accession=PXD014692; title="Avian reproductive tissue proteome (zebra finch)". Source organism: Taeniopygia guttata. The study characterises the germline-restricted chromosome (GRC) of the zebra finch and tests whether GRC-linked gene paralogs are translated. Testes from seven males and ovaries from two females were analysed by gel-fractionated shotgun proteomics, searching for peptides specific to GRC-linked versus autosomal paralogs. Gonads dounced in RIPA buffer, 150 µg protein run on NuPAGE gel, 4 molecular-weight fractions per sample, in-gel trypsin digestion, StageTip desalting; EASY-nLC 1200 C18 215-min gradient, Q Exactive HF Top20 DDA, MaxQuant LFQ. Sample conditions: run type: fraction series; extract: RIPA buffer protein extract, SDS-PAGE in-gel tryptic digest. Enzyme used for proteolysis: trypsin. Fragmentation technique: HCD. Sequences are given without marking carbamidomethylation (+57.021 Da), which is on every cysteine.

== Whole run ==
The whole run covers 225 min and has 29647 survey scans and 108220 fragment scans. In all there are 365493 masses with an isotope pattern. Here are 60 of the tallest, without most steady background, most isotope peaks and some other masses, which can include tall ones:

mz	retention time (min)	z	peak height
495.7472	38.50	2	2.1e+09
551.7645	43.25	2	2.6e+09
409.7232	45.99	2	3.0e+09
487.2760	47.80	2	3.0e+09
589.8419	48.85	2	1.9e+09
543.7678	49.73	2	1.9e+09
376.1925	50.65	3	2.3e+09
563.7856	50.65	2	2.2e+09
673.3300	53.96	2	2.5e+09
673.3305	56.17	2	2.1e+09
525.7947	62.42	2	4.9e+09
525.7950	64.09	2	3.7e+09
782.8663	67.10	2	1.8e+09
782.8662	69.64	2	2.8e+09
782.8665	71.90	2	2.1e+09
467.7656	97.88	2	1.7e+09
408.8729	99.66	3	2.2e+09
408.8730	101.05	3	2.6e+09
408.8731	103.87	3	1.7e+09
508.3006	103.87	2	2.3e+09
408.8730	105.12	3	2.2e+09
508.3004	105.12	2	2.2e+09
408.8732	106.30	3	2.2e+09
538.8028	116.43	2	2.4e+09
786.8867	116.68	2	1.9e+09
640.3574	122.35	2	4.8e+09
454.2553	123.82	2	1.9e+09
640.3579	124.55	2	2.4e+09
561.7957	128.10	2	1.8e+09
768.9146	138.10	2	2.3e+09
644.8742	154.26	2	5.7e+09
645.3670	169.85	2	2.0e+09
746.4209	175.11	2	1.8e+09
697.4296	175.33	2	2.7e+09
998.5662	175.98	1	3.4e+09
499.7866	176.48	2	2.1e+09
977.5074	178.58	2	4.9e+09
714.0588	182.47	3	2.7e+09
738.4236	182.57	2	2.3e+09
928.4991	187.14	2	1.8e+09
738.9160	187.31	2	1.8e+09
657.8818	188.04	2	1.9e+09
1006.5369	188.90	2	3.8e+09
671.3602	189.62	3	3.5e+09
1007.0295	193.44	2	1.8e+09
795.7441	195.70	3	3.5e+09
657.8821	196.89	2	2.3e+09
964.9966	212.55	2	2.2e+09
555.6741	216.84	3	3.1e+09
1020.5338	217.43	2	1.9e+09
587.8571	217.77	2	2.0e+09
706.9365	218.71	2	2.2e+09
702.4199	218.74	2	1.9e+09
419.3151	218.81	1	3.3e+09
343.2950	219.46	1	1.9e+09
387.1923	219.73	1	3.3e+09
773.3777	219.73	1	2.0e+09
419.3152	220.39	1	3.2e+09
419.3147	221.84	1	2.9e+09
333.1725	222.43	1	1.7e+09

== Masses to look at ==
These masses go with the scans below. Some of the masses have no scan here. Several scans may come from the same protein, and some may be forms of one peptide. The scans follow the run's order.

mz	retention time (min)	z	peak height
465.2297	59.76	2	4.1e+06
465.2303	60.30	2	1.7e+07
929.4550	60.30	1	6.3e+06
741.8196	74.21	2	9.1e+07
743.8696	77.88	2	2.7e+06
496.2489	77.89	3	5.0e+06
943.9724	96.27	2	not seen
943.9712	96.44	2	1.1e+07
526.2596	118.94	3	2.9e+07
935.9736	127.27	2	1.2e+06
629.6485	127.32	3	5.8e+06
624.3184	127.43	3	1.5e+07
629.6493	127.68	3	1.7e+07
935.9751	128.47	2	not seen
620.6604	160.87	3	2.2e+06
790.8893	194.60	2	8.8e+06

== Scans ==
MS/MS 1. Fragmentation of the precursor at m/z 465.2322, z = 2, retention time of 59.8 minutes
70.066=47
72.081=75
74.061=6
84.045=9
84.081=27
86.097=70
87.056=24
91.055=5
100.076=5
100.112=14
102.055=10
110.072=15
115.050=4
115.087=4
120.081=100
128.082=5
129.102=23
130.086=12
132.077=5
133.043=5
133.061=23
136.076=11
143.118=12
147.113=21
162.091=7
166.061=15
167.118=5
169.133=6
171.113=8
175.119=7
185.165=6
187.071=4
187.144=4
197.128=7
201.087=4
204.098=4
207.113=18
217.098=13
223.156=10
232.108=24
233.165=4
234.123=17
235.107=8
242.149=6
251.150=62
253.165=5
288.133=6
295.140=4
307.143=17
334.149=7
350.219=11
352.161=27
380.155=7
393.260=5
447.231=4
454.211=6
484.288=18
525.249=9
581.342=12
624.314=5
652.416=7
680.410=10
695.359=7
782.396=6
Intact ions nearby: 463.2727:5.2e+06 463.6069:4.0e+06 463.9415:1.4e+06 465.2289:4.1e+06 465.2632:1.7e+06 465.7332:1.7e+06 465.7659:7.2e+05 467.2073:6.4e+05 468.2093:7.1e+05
Peak identities: y1+ (147.113), y2+ (307.143), y3+ (454.211), y4+ (525.249), y5+ (624.314), y6+ (695.359), y7+ (782.396), b2+ (235.107), y1-H2O+ (129.102), y1-NH3+ (130.086), b2-H2O+ (217.098), b3-H2O+ (288.133), a2+ (207.113), int AVA (242.149), imm. V (72.081), imm. K-NH3 (84.081), imm. F (120.081), imm. C(cam) (133.043)
Match: FSAVAFCK (prob. 99%)
Protein: Ubiquitin carboxyl-terminal hydrolase (UCHL1, H0ZEB5)

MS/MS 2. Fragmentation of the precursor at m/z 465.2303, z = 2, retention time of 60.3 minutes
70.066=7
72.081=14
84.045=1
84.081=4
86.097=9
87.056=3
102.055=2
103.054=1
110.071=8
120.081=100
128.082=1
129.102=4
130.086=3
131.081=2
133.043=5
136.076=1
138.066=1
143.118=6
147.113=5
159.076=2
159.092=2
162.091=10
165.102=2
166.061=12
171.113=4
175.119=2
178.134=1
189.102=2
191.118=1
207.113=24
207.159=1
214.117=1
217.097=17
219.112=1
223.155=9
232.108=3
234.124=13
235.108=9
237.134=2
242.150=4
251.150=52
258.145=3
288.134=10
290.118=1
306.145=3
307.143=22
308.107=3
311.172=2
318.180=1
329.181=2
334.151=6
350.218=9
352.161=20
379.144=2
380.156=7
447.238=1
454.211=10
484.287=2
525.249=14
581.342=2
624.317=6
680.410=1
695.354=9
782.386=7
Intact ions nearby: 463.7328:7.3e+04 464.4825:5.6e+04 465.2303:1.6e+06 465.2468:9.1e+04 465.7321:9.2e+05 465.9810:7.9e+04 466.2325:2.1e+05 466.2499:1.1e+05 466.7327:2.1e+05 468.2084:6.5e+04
The same precursor as scan 1. Recurring here: scan 1's b2+, y1+, y2+, y3+, y4+, y5+, y6+ and y7+.
Peak identities: y1+ (147.113), y2+ (307.143), y3+ (454.211), y4+ (525.249), y5+ (624.317), y6+ (695.354), y7+ (782.386), b2+ (235.108), b3+ (306.145), y1-H2O+ (129.102), y1-NH3+ (130.086), y2-NH3+ (290.118), b2-H2O+ (217.097), b3-H2O+ (288.134), a2+ (207.113), int SA-CO (131.081), int AV-CO (143.118), int SA (159.076), int AV (171.113), int AF-CO (191.118), int AF (219.112), int AVA (242.150), int SAV (258.145), int FC (308.107), int VAF (318.180), int SAVA (329.181), int AFC (379.144), imm. V (72.081), imm. K-NH3 (84.081), imm. F (120.081), imm. C(cam) (133.043)
Match: FSAVAFCK (prob. 99%)
Protein: Ubiquitin carboxyl-terminal hydrolase (UCHL1, H0ZEB5)

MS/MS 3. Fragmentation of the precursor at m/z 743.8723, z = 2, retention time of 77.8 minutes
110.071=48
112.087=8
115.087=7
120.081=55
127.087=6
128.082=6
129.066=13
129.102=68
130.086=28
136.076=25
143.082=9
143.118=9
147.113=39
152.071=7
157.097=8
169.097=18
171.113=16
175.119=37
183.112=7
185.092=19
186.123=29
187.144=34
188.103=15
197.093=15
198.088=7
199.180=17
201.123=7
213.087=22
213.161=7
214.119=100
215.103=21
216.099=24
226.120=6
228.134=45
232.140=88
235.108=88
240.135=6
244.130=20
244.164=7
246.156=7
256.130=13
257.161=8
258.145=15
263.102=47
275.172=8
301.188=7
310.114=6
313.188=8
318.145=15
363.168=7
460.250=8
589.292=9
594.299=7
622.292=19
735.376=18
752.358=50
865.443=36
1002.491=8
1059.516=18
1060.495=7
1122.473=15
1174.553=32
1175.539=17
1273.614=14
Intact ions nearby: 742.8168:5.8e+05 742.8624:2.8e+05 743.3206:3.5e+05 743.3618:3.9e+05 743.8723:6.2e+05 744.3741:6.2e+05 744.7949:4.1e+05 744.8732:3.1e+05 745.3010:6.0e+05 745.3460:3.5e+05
Peak identities: y1+ (175.119), y2+ (232.140), y4+ (460.250), y5+ (589.292), y6+ (752.358), y7+ (865.443), y8+ (1002.491), y9+ (1059.516), y10+ (1174.553), y11+ (1273.614), b2+ (214.119), b3+ (313.188), b6+ (622.292), b7+ (735.376), b2-NH3+ (197.093), a2+ (186.123), a6+ (594.299), int VD (215.103), int DGH (310.114), imm. H (110.071), imm. R-NH3 (112.087), imm. Y (136.076)
Match: VNVDGHLYELDGR (prob. 99%)
Protein: Ubiquitin carboxyl-terminal hydrolase (UCHL1, H0ZEB5)

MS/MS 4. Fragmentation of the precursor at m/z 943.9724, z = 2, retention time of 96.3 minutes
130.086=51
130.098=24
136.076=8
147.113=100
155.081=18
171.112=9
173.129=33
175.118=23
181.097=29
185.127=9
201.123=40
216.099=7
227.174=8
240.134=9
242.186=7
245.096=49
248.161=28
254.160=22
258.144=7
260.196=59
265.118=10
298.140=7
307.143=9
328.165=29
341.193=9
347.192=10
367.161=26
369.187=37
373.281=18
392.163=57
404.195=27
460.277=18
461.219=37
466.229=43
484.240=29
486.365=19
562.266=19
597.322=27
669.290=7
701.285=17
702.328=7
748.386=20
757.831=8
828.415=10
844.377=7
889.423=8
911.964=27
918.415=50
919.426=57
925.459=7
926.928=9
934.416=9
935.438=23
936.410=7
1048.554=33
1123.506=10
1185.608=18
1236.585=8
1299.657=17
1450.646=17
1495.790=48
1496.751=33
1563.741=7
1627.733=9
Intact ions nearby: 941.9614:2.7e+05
Peak identities: y1+ (147.113), y2+ (260.196), y3+ (373.281), y4+ (486.365), y10+ (1048.554), y11+ (1185.608), y12+ (1299.657), y14+ (1495.790), y14++ (748.386), b2+ (245.096), b3+ (392.163), b6+ (702.328), b13++ (701.285), b14++ (757.831), b15+ (1627.733), y1-NH3+ (130.086), y2-H2O+ (242.186), b2-CH4SO+ (181.097), b3-CH4SO+ (328.165), b15-CH4SO+ (1563.741), parent-CH4SO++ (911.964), parent-NH3++ (935.438)
Match: M(+15.99)PFPVNHGTSSDDLLLK (prob. 99%)
Protein: Ubiquitin carboxyl-terminal hydrolase (UCHL1, H0ZEB5)

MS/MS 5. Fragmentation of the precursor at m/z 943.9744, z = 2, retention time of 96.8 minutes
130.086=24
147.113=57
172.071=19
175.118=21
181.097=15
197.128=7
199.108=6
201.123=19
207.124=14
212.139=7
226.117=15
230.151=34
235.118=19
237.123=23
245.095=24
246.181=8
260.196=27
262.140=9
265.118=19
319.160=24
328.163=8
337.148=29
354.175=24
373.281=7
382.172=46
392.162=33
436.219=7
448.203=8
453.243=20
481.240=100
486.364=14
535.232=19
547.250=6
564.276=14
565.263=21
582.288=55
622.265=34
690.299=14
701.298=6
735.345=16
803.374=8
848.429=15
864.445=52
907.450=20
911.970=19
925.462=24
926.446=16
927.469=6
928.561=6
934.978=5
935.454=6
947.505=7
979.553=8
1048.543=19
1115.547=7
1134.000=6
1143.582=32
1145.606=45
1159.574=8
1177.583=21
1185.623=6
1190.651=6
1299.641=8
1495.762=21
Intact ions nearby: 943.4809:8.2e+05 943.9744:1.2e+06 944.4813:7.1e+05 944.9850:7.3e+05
Same precursor as scan 4. Shared peaks include that scan's y1+, y2+, y3+, y4+, y10+, y11+, y12+ and y14+.
Peak identities: y1+ (147.113), y2+ (260.196), y3+ (373.281), y4+ (486.364), y10+ (1048.543), y11+ (1185.623), y12+ (1299.641), y14+ (1495.762), b2+ (245.095), b3+ (392.162), b13++ (701.298), y1-NH3+ (130.086), b2-CH4SO+ (181.097), b3-CH4SO+ (328.163), parent-CH4SO++ (911.970), parent-H2O++ (934.978), parent-NH3++ (935.454)
Match: M(+15.99)PFPVNHGTSSDDLLLK (prob. 99%)
Protein: Ubiquitin carboxyl-terminal hydrolase (UCHL1, H0ZEB5)

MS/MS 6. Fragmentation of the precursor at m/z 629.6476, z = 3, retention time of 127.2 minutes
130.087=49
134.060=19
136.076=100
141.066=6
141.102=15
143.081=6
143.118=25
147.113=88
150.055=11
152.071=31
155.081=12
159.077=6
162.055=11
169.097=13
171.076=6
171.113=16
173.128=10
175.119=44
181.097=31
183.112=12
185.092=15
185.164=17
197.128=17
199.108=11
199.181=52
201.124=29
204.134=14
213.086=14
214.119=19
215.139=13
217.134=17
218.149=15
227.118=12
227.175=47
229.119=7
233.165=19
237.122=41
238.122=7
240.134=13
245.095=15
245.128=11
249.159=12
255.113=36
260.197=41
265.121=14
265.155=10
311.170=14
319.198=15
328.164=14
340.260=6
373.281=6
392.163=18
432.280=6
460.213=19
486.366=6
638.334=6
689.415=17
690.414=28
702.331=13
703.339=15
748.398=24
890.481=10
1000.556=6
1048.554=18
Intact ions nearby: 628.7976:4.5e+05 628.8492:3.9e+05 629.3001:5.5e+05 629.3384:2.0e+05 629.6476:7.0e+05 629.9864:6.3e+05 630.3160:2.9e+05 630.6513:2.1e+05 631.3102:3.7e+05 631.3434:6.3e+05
Same neutral mass as scan 4, at another charge, but 31 min later. Recurring here: scan 4's b3+, b6+, y1+, y2+, y3+, y4+, y10+ and y14++.
Peak identities: y1+ (147.113), y2+ (260.197), y3+ (373.281), y4+ (486.366), y8+ (890.481), y10+ (1048.554), y14++ (748.398), b2+ (245.095), b3+ (392.163), b6+ (702.331), y1-NH3+ (130.087), b2-CH4SO+ (181.097), b3-CH4SO+ (328.164), b6-CH4SO+ (638.334), int PVN (311.170), int LLL (340.260)
Match: M(+15.99)PFPVNHGTSSDDLLLK (prob. 99%)
Protein: Ubiquitin carboxyl-terminal hydrolase (UCHL1, H0ZEB5)

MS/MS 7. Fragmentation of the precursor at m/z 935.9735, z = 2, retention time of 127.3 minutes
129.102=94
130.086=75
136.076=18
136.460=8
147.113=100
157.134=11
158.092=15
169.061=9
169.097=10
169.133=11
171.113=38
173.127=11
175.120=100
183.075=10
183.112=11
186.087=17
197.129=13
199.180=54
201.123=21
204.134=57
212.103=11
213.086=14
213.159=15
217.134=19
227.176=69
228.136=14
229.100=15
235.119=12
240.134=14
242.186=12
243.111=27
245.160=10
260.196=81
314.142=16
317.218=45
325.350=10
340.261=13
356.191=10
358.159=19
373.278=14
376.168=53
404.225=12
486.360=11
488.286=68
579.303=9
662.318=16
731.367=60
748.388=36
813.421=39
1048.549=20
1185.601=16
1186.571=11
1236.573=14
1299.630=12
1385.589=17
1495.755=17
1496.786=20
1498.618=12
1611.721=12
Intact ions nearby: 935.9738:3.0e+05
Relative to scan 6, this peptide measures about 15.99 Da lighter. The peaks in common include that scan's y1+, y2+, y3+, y4+, y10+ and y14++. Shifted by that mass: scan 6's b2+ to 229.100, b3+ to 376.168.
Peak identities: y1+ (147.113), y2+ (260.196), y3+ (373.278), y4+ (486.360), y10+ (1048.549), y11+ (1185.601), y12+ (1299.630), y14+ (1495.755), y14++ (748.388), b2+ (229.100), b3+ (376.168), b13+ (1385.589), b15+ (1611.721), y1-H2O+ (129.102), y1-NH3+ (130.086), y2-H2O+ (242.186), y15-NH3++ (813.421), b3-H2O+ (358.159)
Match: MPFPVNHGTSSDDLLLK (prob. 99%)
Protein: Ubiquitin carboxyl-terminal hydrolase (UCHL1, H0ZEB5)

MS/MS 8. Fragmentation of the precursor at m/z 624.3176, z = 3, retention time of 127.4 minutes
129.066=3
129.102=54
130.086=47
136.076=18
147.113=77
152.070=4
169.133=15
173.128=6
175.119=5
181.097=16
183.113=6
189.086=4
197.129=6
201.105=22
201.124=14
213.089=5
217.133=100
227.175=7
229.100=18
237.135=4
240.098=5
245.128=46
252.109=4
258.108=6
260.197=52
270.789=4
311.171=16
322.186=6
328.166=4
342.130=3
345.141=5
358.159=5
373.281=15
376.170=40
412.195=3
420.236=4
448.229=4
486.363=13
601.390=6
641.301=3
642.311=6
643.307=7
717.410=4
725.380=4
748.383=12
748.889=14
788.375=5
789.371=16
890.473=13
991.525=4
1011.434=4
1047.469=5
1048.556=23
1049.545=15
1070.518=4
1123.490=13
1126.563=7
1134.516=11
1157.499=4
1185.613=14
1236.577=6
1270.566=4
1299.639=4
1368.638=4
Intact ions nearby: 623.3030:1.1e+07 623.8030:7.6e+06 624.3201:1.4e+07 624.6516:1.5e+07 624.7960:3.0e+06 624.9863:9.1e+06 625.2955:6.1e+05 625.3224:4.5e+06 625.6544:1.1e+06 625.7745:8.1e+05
Same neutral mass as scan 7, at another charge and at about the same time. Recurring here: that scan's y1+, y2+, y3+, y4+, y10+, y11+, y12+ and y14++.
Peak identities: y1+ (147.113), y2+ (260.197), y3+ (373.281), y4+ (486.363), y5+ (601.390), y8+ (890.473), y9+ (991.525), y10+ (1048.556), y11+ (1185.613), y12+ (1299.639), y14++ (748.383), b2+ (229.100), b3+ (376.170), b7++ (412.195), b12+ (1270.566), y1-H2O+ (129.102), y1-NH3+ (130.086), b3-H2O+ (358.159), a2+ (201.105), int PV-CO (169.133), int TS (189.086), int PV (197.129), int PF-CO (217.133), int LL (227.175), int PF (245.128), int NH (252.109), int PVN (311.171), int PVNH (448.229), y14++ iso1 (748.889)
Match: MPFPVNHGTSSDDLLLK (prob. 99%)
Protein: Ubiquitin carboxyl-terminal hydrolase (UCHL1, H0ZEB5)

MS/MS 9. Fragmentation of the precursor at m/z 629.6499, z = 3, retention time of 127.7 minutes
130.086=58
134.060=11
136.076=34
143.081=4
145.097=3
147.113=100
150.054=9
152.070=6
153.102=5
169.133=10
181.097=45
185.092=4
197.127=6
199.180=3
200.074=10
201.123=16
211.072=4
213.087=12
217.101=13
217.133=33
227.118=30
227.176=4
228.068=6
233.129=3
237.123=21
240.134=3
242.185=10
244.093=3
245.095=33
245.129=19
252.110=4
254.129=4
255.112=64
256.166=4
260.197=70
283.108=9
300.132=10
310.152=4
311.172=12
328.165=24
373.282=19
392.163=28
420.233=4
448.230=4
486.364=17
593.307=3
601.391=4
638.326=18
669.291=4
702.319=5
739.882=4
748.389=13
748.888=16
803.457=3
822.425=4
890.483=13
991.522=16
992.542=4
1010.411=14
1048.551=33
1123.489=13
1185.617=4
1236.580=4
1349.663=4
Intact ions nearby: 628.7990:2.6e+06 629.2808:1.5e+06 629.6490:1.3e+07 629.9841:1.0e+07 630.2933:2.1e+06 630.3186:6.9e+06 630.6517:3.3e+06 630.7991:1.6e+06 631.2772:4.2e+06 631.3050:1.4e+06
The same neutral mass as scan 4, at another charge, but 31 min later. Recurring here: that scan's b3+, y1+, y2+, y3+, y4+, y10+, y11+ and y14++.
Peak identities: y1+ (147.113), y2+ (260.197), y3+ (373.282), y4+ (486.364), y5+ (601.391), y7+ (803.457), y8+ (890.483), y9+ (991.522), y10+ (1048.551), y11+ (1185.617), y11++ (593.307), y14++ (748.389), b2+ (245.095), b3+ (392.163), y1-NH3+ (130.086), y2-H2O+ (242.185), y14-NH3++ (739.882), b2-CH4SO+ (181.097), b3-CH4SO+ (328.165), b6-CH4SO+ (638.326), a2+ (217.101), int PV-CO (169.133), int PV (197.127), int LL-CO (199.180), int PF-CO (217.133), int LL (227.176), int PF (245.129), int NH (252.110), int PVN (311.172), int PVNH (448.230), y14++ iso1 (748.888)
Match: M(+15.99)PFPVNHGTSSDDLLLK (prob. 99%)
Protein: Ubiquitin carboxyl-terminal hydrolase (UCHL1, H0ZEB5)

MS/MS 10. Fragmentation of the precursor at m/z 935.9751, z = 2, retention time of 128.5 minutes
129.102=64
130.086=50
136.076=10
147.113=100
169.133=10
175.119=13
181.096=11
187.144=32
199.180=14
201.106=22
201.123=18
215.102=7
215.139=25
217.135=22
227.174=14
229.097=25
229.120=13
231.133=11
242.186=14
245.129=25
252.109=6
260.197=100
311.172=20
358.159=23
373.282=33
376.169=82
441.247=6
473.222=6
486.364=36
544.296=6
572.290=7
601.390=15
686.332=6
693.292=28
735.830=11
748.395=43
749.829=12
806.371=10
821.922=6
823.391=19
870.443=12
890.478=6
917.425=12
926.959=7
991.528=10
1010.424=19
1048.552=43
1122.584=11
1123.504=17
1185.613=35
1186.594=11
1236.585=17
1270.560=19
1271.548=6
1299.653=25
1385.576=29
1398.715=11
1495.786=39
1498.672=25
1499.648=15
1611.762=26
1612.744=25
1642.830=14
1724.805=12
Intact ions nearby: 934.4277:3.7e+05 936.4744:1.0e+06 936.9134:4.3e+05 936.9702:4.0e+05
Same precursor as scan 7. Shared peaks include that scan's y2+, y3+, y4+, y10+, y11+, y12+, y14+ and y14++.
Peak identities: y1+ (147.113), y2+ (260.197), y3+ (373.282), y4+ (486.364), y5+ (601.390), y8+ (890.478), y9+ (991.528), y10+ (1048.552), y11+ (1185.613), y12+ (1299.653), y13+ (1398.715), y14+ (1495.786), y14++ (748.395), y15+ (1642.830), y15++ (821.922), y16++ (870.443), b2+ (229.097), b3+ (376.169), b4+ (473.222), b5+ (572.290), b6+ (686.332), b7+ (823.391), b12+ (1270.560), b13+ (1385.576), b13++ (693.292), b14+ (1498.672), b14++ (749.829), b15+ (1611.762), b15++ (806.371), b16+ (1724.805), y1-H2O+ (129.102), y1-NH3+ (130.086), y2-H2O+ (242.186), b3-H2O+ (358.159), a2+ (201.106), a5+ (544.296), parent-H2O++ (926.959), int LL-CO (199.180), int DL-CO (201.123), int PF-CO (217.135), int LL (227.174), int DL (229.120), int PF (245.129), int NH (252.109), int PVN (311.172), int PFPV (441.247)
Match: MPFPVNHGTSSDDLLLK (prob. 99%)
Protein: Ubiquitin carboxyl-terminal hydrolase (UCHL1, H0ZEB5)

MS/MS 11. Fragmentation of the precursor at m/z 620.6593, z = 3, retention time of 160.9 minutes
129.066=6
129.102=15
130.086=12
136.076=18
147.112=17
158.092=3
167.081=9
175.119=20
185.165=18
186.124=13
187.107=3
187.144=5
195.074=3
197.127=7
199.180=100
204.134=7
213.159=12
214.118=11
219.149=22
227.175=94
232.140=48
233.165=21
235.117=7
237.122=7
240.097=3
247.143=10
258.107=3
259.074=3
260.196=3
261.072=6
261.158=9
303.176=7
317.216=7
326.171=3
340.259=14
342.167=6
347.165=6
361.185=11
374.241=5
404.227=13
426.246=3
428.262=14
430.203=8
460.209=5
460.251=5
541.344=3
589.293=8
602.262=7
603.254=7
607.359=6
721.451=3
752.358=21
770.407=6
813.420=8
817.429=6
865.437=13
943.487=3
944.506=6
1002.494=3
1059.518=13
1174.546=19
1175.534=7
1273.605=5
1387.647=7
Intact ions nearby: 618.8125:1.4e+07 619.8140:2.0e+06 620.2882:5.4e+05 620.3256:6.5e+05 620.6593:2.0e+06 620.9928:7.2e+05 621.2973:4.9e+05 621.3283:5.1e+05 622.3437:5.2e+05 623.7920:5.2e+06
Against scan 3, this peptide measures about 373.23 Da heavier. Shared peaks include that scan's y4+, y5+, y6+, y7+, y8+, y9+, y10+ and y11+.
Peak identities: y1+ (175.119), y2+ (232.140), y3+ (347.165), y4+ (460.251), y5+ (589.293), y6+ (752.358), y7+ (865.437), y8+ (1002.494), y9+ (1059.518), y10+ (1174.546), y11+ (1273.605), y12+ (1387.647), b2+ (227.175), b3+ (374.241), y1-NH3+ (158.092), a2+ (199.180), int VN-CO (186.124), int VN (214.118), int FV-CO (219.149), int LF-CO (233.165), int FV (247.143), int LF (261.158), int FVN (361.185), imm. Y (136.076)
Match: ILFVNVDGHLYELDGR (prob. 99%)
Protein: Ubiquitin carboxyl-terminal hydrolase (UCHL1, H0ZEB5)

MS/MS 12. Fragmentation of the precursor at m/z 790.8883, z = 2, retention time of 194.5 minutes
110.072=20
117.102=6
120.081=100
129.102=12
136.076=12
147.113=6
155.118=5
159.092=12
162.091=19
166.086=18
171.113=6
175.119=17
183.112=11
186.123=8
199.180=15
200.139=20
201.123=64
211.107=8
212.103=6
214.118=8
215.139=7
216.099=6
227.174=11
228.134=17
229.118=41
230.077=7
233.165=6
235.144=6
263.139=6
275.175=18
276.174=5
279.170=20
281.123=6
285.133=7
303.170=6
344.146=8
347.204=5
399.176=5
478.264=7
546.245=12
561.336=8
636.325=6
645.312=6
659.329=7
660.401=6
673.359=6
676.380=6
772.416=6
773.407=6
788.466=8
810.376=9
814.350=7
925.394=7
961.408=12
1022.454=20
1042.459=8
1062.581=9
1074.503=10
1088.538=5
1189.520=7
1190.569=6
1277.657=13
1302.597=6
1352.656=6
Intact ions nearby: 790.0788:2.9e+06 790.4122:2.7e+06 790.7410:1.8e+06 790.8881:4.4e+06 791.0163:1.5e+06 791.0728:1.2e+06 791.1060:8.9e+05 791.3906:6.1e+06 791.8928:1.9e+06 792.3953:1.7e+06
Peak identities: y1+ (166.086), y2+ (279.170), y5+ (676.380), y11+ (1352.656), b2+ (229.118), b3+ (344.146), b9+ (1042.459), b10+ (1189.520), b11+ (1302.597), b2-H2O+ (211.107), a2+ (201.123), int VN-CO (186.123), int IL-CO (199.180), int VN (214.118), int IL (227.174), int DN (230.077), int FH (285.133), int NFH (399.176), int NFHF (546.245), imm. H (110.072), imm. F (120.081)
Match: VEDNSVNFHFILF (prob. 99%)
Protein: Ubiquitin carboxyl-terminal hydrolase (UCHL1, H0ZEB5)

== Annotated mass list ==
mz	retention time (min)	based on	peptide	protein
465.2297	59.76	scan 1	FSAVAFCK	UCHL1
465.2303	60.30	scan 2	FSAVAFCK	UCHL1
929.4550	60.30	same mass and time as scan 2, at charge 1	FSAVAFCK	UCHL1
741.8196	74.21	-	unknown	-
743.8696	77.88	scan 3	VNVDGHLYELDGR	UCHL1
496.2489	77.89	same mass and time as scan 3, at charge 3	VNVDGHLYELDGR	UCHL1
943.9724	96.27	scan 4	M(+15.99)PFPVNHGTSSDDLLLK	UCHL1
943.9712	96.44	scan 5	M(+15.99)PFPVNHGTSSDDLLLK	UCHL1
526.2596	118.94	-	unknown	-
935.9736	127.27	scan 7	MPFPVNHGTSSDDLLLK	UCHL1
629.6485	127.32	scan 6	M(+15.99)PFPVNHGTSSDDLLLK	UCHL1
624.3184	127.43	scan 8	MPFPVNHGTSSDDLLLK	UCHL1
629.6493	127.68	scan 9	M(+15.99)PFPVNHGTSSDDLLLK	UCHL1
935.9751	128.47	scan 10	MPFPVNHGTSSDDLLLK	UCHL1
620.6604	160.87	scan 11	ILFVNVDGHLYELDGR	UCHL1
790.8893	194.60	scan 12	VEDNSVNFHFILF	UCHL1

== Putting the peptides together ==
- Scans 1, 2, 3, 4, 5, 6, 7, 8, 9, 10, 11 and 12: 5 peptides of Ubiquitin carboxyl-terminal hydrolase (UCHL1, H0ZEB5). These scans cover residues 283-325 and 344-351 of its 353 residues.